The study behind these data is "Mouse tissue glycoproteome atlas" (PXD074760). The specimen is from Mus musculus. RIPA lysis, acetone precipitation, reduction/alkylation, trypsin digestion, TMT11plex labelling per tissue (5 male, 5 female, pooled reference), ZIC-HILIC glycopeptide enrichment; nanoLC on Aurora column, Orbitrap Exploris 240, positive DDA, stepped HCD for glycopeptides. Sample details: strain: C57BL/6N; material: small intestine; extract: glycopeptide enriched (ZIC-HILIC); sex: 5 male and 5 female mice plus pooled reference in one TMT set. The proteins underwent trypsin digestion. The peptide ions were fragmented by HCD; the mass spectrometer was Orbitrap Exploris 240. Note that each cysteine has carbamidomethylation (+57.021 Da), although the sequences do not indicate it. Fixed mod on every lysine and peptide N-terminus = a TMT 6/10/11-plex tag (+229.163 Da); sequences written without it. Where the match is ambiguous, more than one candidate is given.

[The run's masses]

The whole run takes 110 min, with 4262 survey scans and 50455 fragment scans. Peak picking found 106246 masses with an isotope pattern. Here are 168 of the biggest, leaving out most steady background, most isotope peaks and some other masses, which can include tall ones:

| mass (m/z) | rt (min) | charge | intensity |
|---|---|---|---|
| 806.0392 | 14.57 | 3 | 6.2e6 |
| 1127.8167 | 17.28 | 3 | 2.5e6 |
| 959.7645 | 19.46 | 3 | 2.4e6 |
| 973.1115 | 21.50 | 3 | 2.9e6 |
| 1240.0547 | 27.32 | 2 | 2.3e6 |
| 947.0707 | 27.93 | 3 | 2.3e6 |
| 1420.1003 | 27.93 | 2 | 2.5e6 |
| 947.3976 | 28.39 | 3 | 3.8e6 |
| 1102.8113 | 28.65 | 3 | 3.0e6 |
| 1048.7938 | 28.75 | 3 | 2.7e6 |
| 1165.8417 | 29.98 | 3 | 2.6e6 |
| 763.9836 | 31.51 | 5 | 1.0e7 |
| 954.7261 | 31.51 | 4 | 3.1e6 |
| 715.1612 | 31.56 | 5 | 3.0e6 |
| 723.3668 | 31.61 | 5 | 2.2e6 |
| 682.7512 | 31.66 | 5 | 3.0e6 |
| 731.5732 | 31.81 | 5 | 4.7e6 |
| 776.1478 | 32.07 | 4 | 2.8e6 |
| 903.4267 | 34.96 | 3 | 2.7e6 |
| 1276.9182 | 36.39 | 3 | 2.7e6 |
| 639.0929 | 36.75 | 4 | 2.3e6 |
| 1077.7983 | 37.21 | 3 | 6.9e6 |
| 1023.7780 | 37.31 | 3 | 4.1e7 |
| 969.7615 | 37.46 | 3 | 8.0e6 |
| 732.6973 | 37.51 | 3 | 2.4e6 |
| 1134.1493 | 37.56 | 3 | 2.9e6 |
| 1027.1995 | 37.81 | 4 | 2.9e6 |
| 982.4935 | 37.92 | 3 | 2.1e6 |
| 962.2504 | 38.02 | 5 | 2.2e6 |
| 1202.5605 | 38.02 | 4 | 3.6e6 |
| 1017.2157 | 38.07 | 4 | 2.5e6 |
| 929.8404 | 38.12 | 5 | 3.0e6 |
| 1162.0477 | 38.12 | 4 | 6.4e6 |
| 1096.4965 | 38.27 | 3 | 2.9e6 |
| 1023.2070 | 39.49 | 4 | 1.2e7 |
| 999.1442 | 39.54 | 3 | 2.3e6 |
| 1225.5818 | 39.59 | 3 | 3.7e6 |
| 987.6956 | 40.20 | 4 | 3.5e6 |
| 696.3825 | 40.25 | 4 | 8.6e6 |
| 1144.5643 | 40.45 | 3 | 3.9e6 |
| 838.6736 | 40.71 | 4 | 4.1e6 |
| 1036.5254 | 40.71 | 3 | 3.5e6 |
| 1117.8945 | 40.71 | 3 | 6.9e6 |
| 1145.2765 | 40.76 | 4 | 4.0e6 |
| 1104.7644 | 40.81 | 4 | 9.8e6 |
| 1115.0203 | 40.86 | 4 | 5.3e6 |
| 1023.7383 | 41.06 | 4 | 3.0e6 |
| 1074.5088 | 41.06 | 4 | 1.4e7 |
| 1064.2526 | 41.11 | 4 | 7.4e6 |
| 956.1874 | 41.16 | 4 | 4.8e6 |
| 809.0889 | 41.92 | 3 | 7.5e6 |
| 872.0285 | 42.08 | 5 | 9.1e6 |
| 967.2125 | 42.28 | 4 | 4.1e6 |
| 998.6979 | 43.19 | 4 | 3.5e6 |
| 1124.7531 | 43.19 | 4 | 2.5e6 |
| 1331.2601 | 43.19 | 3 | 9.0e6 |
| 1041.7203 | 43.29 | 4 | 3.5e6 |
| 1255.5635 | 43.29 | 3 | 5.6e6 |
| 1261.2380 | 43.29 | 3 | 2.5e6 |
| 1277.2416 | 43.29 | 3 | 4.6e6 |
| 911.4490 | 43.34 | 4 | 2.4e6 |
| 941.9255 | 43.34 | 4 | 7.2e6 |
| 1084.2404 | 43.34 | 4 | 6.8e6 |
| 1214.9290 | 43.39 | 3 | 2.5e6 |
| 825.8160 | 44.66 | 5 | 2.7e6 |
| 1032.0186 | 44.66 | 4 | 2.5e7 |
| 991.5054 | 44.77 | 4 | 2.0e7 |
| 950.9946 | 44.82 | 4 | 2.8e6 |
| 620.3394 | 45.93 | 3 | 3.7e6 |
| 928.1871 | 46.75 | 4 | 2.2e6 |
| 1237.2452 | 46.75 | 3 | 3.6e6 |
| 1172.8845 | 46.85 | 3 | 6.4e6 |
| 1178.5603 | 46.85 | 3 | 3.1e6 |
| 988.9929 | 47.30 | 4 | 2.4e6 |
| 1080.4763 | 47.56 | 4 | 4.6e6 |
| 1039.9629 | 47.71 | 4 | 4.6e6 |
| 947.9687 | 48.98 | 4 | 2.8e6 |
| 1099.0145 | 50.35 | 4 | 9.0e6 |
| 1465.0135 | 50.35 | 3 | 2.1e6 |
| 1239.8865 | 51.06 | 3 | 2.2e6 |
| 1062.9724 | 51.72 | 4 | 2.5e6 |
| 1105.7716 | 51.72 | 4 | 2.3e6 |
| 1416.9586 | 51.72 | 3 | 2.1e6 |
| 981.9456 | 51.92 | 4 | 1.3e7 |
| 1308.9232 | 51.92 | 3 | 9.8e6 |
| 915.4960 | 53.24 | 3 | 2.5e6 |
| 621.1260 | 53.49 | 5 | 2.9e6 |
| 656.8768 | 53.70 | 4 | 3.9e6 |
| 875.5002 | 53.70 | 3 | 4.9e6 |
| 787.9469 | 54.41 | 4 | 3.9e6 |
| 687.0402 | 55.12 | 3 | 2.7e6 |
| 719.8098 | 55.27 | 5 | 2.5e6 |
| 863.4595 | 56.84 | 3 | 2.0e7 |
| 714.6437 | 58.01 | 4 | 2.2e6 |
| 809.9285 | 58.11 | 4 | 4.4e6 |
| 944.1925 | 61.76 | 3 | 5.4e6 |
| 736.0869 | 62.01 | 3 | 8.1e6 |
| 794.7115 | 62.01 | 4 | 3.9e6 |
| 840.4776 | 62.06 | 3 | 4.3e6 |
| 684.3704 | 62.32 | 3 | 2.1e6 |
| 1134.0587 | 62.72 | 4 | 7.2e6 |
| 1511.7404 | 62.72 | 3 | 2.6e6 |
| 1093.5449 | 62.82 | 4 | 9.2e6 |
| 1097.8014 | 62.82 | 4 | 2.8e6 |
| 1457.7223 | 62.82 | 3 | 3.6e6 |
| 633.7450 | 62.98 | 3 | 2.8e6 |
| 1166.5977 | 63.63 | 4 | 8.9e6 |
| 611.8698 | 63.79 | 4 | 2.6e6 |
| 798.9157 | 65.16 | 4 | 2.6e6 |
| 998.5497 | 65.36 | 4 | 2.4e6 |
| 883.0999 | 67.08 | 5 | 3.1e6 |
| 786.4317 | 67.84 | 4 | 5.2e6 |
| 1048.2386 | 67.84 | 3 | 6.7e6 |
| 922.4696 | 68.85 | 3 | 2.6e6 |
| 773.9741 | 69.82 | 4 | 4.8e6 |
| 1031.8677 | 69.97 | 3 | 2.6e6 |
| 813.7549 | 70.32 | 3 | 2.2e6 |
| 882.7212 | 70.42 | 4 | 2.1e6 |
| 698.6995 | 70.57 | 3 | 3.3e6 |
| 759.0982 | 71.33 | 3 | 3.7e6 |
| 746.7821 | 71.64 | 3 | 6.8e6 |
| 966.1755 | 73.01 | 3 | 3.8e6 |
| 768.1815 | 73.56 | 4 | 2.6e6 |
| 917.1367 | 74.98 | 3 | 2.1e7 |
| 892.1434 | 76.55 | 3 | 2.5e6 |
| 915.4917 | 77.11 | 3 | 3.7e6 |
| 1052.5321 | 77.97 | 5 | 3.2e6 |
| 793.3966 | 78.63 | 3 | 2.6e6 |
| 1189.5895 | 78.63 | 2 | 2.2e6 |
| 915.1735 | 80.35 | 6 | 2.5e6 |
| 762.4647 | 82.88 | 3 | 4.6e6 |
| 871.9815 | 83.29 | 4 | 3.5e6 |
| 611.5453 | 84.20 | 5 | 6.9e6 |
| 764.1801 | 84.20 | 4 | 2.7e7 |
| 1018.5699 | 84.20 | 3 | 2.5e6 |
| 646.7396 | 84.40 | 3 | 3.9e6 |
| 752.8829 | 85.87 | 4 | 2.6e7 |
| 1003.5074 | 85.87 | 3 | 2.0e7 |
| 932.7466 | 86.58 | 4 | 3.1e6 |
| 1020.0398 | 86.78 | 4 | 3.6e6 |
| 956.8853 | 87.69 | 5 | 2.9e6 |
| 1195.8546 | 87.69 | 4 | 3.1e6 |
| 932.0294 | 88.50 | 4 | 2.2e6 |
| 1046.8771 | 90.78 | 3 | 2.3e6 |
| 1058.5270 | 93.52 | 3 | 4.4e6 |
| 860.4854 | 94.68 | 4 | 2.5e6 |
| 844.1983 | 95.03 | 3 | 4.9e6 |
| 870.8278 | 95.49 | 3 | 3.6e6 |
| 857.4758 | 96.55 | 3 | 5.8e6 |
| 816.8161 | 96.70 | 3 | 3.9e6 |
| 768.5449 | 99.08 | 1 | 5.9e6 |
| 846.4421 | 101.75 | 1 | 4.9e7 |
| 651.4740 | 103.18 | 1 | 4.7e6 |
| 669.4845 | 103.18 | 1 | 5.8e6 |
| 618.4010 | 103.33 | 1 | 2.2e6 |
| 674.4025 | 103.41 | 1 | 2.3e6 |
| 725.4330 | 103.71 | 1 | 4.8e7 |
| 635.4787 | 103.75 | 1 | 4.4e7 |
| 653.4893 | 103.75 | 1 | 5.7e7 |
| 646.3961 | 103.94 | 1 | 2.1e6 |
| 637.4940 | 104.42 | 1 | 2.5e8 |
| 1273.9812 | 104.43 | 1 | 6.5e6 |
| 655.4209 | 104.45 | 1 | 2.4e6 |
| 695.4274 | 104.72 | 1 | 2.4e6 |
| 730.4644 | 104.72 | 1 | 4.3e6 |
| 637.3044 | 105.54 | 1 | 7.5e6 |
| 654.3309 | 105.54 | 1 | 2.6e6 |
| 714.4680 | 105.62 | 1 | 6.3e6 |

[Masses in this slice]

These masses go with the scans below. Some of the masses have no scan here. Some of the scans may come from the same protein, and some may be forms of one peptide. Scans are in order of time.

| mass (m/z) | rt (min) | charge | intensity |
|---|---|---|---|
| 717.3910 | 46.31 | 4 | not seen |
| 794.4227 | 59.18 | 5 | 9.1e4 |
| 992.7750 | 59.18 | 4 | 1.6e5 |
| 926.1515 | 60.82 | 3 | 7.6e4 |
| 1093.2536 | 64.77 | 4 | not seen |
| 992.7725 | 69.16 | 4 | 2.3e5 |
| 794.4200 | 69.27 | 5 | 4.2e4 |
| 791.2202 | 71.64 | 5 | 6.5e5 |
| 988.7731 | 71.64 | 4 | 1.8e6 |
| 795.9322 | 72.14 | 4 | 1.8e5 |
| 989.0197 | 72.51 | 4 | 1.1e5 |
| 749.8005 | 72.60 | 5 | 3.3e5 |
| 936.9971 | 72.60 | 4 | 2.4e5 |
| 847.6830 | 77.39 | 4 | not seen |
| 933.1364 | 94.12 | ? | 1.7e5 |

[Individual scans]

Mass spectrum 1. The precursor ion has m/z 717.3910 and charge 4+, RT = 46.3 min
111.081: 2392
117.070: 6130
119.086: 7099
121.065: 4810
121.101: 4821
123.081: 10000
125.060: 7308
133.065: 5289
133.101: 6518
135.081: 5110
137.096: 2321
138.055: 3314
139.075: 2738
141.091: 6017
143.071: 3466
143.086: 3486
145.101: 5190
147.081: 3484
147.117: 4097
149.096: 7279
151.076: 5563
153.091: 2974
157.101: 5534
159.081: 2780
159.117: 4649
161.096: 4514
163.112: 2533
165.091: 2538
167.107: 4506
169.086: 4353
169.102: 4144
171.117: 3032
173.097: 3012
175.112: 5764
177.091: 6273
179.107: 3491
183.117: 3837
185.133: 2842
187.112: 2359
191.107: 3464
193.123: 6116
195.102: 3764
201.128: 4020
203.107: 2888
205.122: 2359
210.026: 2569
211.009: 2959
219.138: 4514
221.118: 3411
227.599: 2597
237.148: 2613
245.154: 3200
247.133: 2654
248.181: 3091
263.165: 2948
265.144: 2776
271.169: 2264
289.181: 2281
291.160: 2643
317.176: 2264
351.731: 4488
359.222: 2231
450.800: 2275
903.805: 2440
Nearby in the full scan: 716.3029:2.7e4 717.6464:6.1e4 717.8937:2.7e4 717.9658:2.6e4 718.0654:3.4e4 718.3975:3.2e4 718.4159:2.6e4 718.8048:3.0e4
Sequence: KDVVIQDDDVECTMVEKR
Confidence: 60%
Peaks accounted for:
b2++	351.731
b4++	450.800

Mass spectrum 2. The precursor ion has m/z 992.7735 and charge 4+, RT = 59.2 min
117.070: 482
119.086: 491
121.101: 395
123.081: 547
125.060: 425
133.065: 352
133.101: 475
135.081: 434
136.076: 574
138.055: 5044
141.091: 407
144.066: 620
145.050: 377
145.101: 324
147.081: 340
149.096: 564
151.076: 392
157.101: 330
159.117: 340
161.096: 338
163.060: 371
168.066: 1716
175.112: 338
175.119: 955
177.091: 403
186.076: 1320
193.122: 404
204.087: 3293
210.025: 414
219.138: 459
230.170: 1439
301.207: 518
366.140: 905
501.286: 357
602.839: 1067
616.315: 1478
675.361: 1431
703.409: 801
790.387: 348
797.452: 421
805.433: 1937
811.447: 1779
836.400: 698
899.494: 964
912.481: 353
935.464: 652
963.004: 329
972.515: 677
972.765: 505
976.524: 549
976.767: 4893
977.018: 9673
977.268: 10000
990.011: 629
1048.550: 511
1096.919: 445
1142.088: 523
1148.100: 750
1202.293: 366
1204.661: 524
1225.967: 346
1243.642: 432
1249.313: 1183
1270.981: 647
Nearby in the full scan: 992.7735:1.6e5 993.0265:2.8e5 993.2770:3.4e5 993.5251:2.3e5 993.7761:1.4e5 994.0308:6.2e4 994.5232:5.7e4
Sequence: AAEDYGVIKTDM(ox)FQTVDLYEGKDMAAVQR
Confidence: 99%
Peaks accounted for:
y1+	175.119
y6+	675.361
y7+	790.387
y9+	1204.661
y9++	602.839
y12++	805.433
y14++	912.481
y15++	963.004
b1+	301.207
b3+	501.286
b4+	616.315
b6+	836.400
b7+	935.464
b8+	1048.550
b9++	703.409
b11++	811.447
precursor-CH4SO++++	976.767
imm. Y	136.076
whole tag	230.170
precursor-CH4SO++++ isotope	977.018
precursor-CH4SO++++ 2nd isotope	977.268

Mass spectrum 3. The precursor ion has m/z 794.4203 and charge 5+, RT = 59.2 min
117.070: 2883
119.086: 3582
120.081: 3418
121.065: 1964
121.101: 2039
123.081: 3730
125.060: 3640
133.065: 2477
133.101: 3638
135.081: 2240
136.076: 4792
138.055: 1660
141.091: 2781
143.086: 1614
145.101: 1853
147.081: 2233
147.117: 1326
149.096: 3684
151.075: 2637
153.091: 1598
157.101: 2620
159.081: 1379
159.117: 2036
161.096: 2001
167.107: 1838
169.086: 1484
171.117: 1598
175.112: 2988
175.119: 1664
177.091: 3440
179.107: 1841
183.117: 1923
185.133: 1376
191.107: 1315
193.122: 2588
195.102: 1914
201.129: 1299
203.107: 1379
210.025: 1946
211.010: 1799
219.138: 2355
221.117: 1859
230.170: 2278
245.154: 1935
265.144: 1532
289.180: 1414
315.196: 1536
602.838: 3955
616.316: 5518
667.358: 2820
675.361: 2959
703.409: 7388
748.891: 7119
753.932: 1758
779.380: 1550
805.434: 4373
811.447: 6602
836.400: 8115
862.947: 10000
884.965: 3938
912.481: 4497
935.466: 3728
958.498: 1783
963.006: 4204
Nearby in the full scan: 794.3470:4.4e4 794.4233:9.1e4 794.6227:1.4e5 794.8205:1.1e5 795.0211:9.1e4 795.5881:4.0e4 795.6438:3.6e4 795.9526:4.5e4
Same neutral mass as scan 2, in a different charge state and at about the same time. Shared peaks include scan 2's b9++, b11++, y1+, y6+, y9++, y12++, y14++ and y15++.
Sequence: AAEDYGVIKTDM(ox)FQTVDLYEGKDMAAVQR
Confidence: 99%
Peaks accounted for:
y1+	175.119
y6+	675.361
y9++	602.838
y10++	667.358
y11++	748.891
y12++	805.434
y13++	862.947
y14++	912.481
y15++	963.006
b4+	616.316
b5+	779.380
b6+	836.400
b7+	935.466
b9++	703.409
b10++	753.932
b11++	811.447
b12++	884.965
b13++	958.498
imm. F	120.081
imm. Y	136.076
whole tag	230.170

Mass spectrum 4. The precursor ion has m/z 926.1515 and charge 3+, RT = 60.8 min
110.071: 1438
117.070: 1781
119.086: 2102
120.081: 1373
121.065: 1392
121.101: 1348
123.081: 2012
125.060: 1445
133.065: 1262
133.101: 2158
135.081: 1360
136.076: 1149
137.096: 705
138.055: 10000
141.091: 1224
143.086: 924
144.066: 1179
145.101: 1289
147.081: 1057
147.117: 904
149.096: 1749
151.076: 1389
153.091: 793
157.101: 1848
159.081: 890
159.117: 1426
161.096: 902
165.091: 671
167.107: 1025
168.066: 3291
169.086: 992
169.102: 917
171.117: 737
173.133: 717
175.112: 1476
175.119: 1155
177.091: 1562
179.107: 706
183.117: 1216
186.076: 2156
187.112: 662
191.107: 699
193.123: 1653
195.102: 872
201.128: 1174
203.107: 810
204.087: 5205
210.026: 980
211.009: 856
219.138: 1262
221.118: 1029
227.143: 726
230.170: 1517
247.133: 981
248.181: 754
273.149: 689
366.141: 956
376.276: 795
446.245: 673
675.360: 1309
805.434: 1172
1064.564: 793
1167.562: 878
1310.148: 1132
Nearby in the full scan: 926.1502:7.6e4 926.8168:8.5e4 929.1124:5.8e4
Compared with scan 2, the neutral mass is about 1191.63 Da lighter. Shared peaks include scan 2's y1+, y6+ and y12++.
Sequence: TDMFQTVDLYEGKDMAAVQR
Confidence: 60%
Peaks accounted for:
y1+	175.119
y6+	675.360
y12++	805.434
b2+	446.245
b8+	1167.562
imm. F	120.081
imm. Y	136.076
whole tag	230.170

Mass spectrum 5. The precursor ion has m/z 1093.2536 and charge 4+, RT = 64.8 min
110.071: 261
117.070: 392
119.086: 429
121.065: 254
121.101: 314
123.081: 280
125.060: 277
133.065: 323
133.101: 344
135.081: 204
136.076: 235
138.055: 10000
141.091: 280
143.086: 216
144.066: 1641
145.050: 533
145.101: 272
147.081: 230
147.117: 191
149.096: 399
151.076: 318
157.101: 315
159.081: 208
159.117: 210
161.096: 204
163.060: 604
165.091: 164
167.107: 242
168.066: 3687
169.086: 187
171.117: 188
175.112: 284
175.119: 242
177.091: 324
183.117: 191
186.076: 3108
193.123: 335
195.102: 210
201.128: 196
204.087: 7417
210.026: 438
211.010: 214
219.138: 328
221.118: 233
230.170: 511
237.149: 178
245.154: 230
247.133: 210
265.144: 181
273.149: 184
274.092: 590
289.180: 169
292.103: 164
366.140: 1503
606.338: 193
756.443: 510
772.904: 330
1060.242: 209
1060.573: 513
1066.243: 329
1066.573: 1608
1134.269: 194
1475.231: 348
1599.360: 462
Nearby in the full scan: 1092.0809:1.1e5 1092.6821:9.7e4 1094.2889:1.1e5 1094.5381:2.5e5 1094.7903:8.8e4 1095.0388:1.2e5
Sequence: not identified

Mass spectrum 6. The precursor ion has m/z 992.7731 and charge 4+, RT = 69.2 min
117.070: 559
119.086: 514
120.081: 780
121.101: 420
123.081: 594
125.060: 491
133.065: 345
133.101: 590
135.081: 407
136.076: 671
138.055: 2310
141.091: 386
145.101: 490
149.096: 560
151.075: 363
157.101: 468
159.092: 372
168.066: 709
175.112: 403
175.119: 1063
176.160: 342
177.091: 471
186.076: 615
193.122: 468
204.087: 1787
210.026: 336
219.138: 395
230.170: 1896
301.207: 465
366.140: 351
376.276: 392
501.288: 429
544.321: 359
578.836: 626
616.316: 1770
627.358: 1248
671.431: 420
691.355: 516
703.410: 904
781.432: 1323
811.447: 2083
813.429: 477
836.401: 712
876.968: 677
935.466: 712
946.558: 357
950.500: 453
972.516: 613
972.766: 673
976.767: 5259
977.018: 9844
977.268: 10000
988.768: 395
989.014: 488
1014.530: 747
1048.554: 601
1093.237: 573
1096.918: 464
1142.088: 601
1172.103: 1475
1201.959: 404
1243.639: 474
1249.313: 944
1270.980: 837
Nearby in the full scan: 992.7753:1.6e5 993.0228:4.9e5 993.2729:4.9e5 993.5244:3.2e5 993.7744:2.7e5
The same precursor as scan 2, but 10 min later. A modification may sit on another residue here, which would move the fragments between the two sites. Recurring here: scan 2's b3+, b4+, b6+, b7+, b8+, b9++, b11++ and y1+.
Sequence: AAEDYGVIKTDMFQTVDLYEGKDM(ox)AAVQR
Confidence: 99%
Peaks accounted for:
y1+	175.119
y5+	544.321
y6+	691.355
y12++	813.429
b1+	301.207
b3+	501.288
b4+	616.316
b6+	836.401
b7+	935.466
b8+	1048.554
b9++	703.410
b11++	811.447
b12++	876.968
b13++	950.500
b14++	1014.530
b17++	1172.103
b23+++	1093.237
y6-CH4SO+	627.358
y12-CH4SO++	781.432
precursor-CH4SO++++	976.767
imm. F	120.081
imm. Y	136.076
whole tag	230.170
precursor-CH4SO++++ isotope	977.018
precursor-CH4SO++++ 2nd isotope	977.268

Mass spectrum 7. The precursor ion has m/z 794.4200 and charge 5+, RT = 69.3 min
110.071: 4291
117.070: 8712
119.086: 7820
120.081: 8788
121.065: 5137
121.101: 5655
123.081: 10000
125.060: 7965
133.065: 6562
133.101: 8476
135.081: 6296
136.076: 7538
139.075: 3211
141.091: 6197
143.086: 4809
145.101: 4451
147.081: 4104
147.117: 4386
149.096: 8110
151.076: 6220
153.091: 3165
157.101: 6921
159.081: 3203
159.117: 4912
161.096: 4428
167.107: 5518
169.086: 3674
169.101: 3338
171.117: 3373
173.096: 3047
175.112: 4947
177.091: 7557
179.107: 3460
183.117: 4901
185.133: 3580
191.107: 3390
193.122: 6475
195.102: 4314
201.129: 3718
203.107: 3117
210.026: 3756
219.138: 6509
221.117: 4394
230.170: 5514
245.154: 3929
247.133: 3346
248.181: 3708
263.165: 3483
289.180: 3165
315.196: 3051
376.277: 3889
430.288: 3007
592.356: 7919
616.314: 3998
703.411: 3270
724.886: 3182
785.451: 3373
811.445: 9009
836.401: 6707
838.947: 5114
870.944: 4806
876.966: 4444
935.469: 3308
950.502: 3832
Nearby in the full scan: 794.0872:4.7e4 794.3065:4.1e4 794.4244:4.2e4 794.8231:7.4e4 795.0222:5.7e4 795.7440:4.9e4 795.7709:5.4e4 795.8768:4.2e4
Same neutral mass as scan 6, in a different charge state and at about the same time. Shared peaks include that scan's b4+, b6+, b7+, b9++, b11++, b12++ and b13++.
Sequence: AAEDYGVIKTDMFQTVDLYEGKDM(ox)AAVQR
Confidence: 90%
Peaks accounted for:
y13++	870.944
b4+	616.314
b6+	836.401
b7+	935.469
b9++	703.411
b11++	811.445
b12++	876.966
b13++	950.502
y13-CH4SO++	838.947
imm. F	120.081
imm. Y	136.076
whole tag	230.170

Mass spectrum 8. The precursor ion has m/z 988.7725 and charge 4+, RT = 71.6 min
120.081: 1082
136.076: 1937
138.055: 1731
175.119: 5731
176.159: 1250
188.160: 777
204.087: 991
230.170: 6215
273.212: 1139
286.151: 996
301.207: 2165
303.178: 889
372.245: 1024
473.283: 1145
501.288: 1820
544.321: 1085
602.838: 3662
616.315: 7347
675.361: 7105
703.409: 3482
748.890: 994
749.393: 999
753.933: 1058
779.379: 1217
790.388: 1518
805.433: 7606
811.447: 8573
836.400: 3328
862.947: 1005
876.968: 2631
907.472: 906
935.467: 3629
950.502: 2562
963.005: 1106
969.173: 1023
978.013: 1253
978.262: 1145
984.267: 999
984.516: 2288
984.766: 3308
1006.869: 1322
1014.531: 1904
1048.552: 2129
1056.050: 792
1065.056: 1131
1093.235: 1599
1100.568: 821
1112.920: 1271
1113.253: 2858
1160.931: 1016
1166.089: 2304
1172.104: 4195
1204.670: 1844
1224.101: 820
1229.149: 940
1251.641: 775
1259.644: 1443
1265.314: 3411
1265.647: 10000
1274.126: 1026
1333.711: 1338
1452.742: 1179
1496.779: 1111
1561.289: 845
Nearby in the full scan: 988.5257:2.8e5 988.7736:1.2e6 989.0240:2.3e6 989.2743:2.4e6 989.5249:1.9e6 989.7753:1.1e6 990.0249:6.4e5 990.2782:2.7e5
Against scan 6, the neutral mass is about 16.00 Da lighter. Recurring here: that scan's b11++, b12++, b13++, b14++, b17++, b23+++, y1+ and y5+. Shifted by that mass, divided by the ion's charge: that scan's y6+ to 675.361, y12++ to 805.433.
Sequence: AAEDYGVIKTDMFQTVDLYEGKDMAAVQR
Confidence: 99%
Peaks accounted for:
y1+	175.119
y2+	303.178
y4+	473.283
y5+	544.321
y6+	675.361
y7+	790.388
y9+	1204.670
y9++	602.838
y10+	1333.711
y11+	1496.779
y11++	748.890
y12++	805.433
y13++	862.947
y15++	963.005
y17++	1100.568
y18++	1166.089
y20++	1274.126
y25+++	1112.920
b1+	301.207
b2+	372.245
b3+	501.288
b4+	616.315
b5+	779.379
b6+	836.400
b7+	935.467
b8+	1048.552
b9++	703.409
b10++	753.933
b11++	811.447
b12++	876.968
b13++	950.502
b14++	1014.531
b15++	1065.056
b17++	1172.104
b23+++	1093.235
y2-NH3+	286.151
b15-H2O++	1056.050
a1+	273.212
a7+	907.472
precursor-H2O++++	984.267
precursor-NH3++++	984.516
imm. F	120.081
imm. Y	136.076
whole tag	230.170
y11++ isotope	749.393
precursor-NH3++++ isotope	984.766
y25+++ isotope	1113.253

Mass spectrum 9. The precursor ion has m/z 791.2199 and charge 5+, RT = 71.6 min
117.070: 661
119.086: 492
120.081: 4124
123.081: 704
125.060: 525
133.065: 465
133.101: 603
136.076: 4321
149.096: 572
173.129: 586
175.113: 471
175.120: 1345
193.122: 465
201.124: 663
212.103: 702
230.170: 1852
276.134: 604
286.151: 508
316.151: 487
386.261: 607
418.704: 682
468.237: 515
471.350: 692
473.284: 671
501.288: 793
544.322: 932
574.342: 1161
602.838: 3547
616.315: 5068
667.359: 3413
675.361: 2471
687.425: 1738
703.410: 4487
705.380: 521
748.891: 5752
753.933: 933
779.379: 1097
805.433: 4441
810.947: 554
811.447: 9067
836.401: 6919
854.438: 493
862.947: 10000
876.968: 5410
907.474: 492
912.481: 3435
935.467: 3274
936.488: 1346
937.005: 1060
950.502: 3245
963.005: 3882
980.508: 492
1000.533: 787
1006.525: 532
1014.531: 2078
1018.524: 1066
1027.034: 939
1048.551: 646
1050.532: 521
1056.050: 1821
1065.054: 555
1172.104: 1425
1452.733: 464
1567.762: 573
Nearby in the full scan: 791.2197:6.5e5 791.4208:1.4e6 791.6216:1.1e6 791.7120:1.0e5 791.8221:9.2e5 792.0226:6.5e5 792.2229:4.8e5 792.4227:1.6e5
Same neutral mass as scan 8, in a different charge state and at about the same time. Shared peaks include scan 8's y4+, y5+, y6+, y9++, y11++, y12++, y13++ and y15++.
Sequence: AAEDYGVIKTDMFQTVDLYEGKDMAAVQR
Confidence: 99%
Peaks accounted for:
y1+	175.120
y4+	473.284
y5+	544.322
y6+	675.361
y9++	602.838
y10++	667.359
y11++	748.891
y12++	805.433
y13++	862.947
y14++	912.481
y15++	963.005
y16++	1027.034
y22+++	1006.525
b3+	501.288
b4+	616.315
b5+	779.379
b6+	836.401
b7+	935.467
b8+	1048.551
b9++	703.410
b10++	753.933
b11++	811.447
b12++	876.968
b13++	950.502
b14++	1014.531
b15++	1065.054
b17++	1172.104
y2-NH3+	286.151
y13-NH3++	854.438
y16-NH3++	1018.524
b15-H2O++	1056.050
a7+	907.474
internal TV-CO	173.129
internal TV	201.124
internal FQ	276.134
internal TVD	316.151
internal IK	471.350
internal KTD	574.342
internal IKTD	687.425
internal KTDM	705.380
imm. F	120.081
imm. Y	136.076
whole tag	230.170

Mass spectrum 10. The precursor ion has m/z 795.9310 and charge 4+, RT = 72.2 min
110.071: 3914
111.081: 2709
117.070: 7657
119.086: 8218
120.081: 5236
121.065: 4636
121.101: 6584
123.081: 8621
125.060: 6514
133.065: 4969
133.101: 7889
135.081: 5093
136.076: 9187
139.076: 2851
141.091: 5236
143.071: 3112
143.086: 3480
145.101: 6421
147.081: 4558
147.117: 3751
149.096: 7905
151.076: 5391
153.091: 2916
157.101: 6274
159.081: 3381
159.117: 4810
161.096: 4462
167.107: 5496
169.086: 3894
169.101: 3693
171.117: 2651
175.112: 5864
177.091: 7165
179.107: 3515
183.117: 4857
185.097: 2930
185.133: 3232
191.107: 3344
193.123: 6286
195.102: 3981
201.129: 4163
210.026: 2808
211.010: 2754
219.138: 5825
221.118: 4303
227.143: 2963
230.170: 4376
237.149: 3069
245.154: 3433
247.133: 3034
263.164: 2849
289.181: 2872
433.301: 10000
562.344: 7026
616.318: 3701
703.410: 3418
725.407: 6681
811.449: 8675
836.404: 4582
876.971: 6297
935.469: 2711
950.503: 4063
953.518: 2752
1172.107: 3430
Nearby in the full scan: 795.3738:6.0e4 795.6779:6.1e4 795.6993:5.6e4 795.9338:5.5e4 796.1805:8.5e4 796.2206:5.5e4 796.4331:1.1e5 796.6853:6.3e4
Compared with scan 8, the neutral mass is about 771.37 Da lighter. The peaks in common include scan 8's b4+, b6+, b7+, b9++, b11++, b12++, b13++ and b17++. Shifted by that mass: that scan's y9+ to 433.301 (y2+ here), y10+ to 562.344 (y3+ here), y11+ to 725.407 (y4+ here).
Sequence: AAEDYGVIKTDMFQTVDLYEGK
Confidence: 99%
Peaks accounted for:
y2+	433.301
y3+	562.344
y4+	725.407
y6+	953.518
b4+	616.318
b6+	836.404
b7+	935.469
b9++	703.410
b11++	811.449
b12++	876.971
b13++	950.503
b17++	1172.107
imm. F	120.081
imm. Y	136.076
whole tag	230.170

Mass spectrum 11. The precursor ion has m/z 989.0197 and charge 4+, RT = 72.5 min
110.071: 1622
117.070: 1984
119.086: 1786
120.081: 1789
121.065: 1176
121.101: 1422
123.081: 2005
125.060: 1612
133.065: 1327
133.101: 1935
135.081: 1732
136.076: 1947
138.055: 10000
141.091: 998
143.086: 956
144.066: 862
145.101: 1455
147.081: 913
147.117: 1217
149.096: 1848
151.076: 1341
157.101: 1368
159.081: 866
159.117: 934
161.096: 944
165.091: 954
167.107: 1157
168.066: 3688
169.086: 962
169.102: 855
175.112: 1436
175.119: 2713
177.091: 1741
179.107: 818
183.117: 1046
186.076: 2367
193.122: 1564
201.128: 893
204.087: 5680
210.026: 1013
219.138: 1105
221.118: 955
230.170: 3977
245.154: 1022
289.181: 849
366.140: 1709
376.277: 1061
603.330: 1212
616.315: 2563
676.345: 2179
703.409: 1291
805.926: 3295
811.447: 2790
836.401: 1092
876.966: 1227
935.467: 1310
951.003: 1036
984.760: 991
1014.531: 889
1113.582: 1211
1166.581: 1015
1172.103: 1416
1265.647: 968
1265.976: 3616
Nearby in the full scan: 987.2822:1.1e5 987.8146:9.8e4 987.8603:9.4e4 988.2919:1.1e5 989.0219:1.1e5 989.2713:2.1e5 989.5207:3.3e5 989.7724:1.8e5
Relative to scan 9, the neutral mass is about 0.99 Da heavier. Recurring here: scan 9's b6+, b7+, b9++, b11++, b12++, b14++, b17++ and y1+. Shifted by that mass, divided by the ion's charge: scan 9's y6+ to 676.345, y9++ to 603.330, y12++ to 805.926.
Sequence: AAEDYGVIKTDMFQTVDLYEGKDMAAVQ(deam)R
Confidence: 85%
Peaks accounted for:
y1+	175.119
y6+	676.345
y9++	603.330
y12++	805.926
y18++	1166.581
b4+	616.315
b6+	836.401
b7+	935.467
b9++	703.409
b11++	811.447
b12++	876.966
b14++	1014.531
b17++	1172.103
precursor-NH3++++	984.760
imm. F	120.081
imm. Y	136.076
whole tag	230.170

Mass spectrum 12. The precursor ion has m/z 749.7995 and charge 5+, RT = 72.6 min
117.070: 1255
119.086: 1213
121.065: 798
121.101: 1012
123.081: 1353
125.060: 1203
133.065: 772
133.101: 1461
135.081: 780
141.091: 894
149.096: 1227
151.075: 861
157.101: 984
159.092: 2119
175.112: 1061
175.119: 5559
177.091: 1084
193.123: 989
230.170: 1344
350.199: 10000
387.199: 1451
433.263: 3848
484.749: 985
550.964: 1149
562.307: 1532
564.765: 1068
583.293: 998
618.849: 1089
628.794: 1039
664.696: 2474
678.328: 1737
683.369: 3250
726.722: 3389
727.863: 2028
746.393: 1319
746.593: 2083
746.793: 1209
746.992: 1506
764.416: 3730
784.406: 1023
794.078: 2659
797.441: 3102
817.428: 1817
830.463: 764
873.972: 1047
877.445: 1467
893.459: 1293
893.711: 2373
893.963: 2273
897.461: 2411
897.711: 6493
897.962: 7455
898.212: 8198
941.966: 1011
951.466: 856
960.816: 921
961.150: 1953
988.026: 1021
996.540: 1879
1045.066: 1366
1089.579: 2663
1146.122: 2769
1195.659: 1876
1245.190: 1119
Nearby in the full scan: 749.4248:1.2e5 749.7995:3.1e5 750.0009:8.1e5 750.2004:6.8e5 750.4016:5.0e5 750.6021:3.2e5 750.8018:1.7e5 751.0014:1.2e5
Sequence: KYDEELEERLVEWIVVQCGPDVGRPDR
Confidence: 99%
Peaks accounted for:
y1+	175.119
y3+	387.199
y6++	350.199
y9++	484.749
y10++	564.765
y11++	628.794
y12++	678.328
y13++	727.863
y14++	784.406
y15++	877.445
y16++	941.966
y20+++	794.078
y24+++	960.816
b3++	433.263
b5++	562.307
b6++	618.849
b7++	683.369
b9+++	550.964
b12++	996.540
b12+++	664.696
b13++	1089.579
b13+++	726.722
b14++	1146.122
b14+++	764.416
b15++	1195.659
b15+++	797.441
b16++	1245.190
b16+++	830.463
y5-NH3+	583.293
y8-H2O+	893.459
y9-NH3+	951.466
b9-NH3++	817.428
b10-NH3++	873.972
b12-NH3++	988.026
precursor-NH3^5	746.393
imm. W	159.092
whole tag	230.170
precursor-NH3^5 isotope	746.593
precursor-NH3^5 2nd isotope	746.793
precursor-NH3^5 3rd isotope	746.992
y24+++ isotope	961.150

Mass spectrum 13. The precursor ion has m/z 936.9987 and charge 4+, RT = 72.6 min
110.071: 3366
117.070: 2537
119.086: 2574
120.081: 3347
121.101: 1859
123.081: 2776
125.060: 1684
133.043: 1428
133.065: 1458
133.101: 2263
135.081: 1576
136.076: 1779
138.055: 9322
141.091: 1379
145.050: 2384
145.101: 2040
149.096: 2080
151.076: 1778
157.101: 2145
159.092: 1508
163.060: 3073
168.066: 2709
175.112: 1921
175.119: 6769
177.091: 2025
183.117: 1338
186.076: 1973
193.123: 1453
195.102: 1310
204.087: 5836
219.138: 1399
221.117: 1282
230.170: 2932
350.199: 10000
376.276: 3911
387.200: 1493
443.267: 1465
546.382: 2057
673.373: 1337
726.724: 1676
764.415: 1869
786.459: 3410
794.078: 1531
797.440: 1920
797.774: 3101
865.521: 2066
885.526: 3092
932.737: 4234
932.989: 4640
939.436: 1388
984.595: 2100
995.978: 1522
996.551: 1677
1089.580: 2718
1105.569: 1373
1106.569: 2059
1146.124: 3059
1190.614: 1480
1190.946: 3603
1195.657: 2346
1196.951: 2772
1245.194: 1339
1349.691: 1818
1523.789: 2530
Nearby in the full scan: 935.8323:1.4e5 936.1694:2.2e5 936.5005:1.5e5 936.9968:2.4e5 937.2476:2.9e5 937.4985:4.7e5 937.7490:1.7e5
Same neutral mass as scan 12, in a different charge state and at about the same time. The peaks in common include scan 12's b14+++, b15++, b15+++, b16++, y1+, y3+, y6++ and y20+++.
Sequence: KYDEELEERLVEWIVVQCGPDVGRPDR
Confidence: 90%
Peaks accounted for:
y1+	175.119
y3+	387.200
y6++	350.199
y20++	1190.614
y20+++	794.078
b3+	865.521
b13++	1089.580
b13+++	726.724
b14++	1146.124
b14+++	764.415
b15++	1195.657
b15+++	797.440
b16++	1245.194
b21++	1523.789
b26+++	1190.946
b5-NH3+	1106.569
precursor-NH3++++	932.737
imm. C(cam)	133.043
imm. Y	136.076
imm. W	159.092
whole tag	230.170
b15+++ isotope	797.774
precursor-NH3++++ isotope	932.989

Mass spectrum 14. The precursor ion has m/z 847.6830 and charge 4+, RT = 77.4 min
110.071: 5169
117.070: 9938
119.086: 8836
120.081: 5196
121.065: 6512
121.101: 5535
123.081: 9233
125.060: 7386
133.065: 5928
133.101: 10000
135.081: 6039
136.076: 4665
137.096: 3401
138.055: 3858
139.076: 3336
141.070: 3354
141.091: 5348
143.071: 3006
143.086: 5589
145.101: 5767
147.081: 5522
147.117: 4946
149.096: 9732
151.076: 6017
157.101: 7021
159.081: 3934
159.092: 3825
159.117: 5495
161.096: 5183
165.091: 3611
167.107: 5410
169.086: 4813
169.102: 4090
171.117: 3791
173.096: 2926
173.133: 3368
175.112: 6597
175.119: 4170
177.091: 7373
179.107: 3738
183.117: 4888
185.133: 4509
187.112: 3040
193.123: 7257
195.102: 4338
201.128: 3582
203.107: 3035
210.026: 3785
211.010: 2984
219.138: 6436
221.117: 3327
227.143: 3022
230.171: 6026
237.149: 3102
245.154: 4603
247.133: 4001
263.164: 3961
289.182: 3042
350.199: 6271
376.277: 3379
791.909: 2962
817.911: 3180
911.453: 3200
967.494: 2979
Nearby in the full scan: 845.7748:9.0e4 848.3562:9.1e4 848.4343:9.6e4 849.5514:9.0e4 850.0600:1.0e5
Relative to scan 12, this peptide measures about 357.26 Da lighter. Recurring here: that scan's y1+ and y6++. Shifted by that mass, divided by the ion's charge: that scan's b12++ to 817.911 (b11++ here), b14++ to 967.494 (b13++ here).
Sequence: YDEELEERLVEWIVVQCGPDVGRPDR
Confidence: 60%
Peaks accounted for:
y1+	175.119
y6++	350.199
b11++	817.911
b13++	967.494
imm. Y	136.076
imm. W	159.092
whole tag	230.171

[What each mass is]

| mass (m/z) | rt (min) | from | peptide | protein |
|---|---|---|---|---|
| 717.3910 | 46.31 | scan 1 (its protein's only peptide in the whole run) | KDVVIQDDDVECTMVEKR (uncertain) | Prkca (or a close relative), if the peptide is right (rests on one peptide) |
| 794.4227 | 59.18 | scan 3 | AAEDYGVIKTDM(ox)FQTVDLYEGKDMAAVQR | Tagln |
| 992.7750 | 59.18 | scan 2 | AAEDYGVIKTDM(ox)FQTVDLYEGKDMAAVQR | Tagln |
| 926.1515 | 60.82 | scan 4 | TDMFQTVDLYEGKDMAAVQR (uncertain) | Tagln, if the peptide is right |
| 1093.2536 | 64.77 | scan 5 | not assigned | - |
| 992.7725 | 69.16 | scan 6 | AAEDYGVIKTDMFQTVDLYEGKDM(ox)AAVQR | Tagln |
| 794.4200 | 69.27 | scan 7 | AAEDYGVIKTDMFQTVDLYEGKDM(ox)AAVQR | Tagln |
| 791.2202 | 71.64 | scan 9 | AAEDYGVIKTDMFQTVDLYEGKDMAAVQR | Tagln |
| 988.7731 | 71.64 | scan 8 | AAEDYGVIKTDMFQTVDLYEGKDMAAVQR | Tagln |
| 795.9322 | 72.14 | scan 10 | AAEDYGVIKTDMFQTVDLYEGK | Tagln |
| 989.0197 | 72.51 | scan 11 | AAEDYGVIKTDMFQTVDLYEGKDMAAVQ(deam)R | Tagln |
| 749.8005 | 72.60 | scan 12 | KYDEELEERLVEWIVVQCGPDVGRPDR | Tagln |
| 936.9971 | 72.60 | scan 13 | KYDEELEERLVEWIVVQCGPDVGRPDR | Tagln |
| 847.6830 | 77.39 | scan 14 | YDEELEERLVEWIVVQCGPDVGRPDR (uncertain) | Tagln, if the peptide is right |
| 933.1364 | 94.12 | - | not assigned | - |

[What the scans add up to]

- Scans 2, 3, 6, 7, 8, 9, 10, 11, 12 and 13: 3 peptides of Transgelin (Tagln, P37804). These scans cover residues 21-47 and 100-128 of its 201 residues. Scans 4 and 14 may belong here too.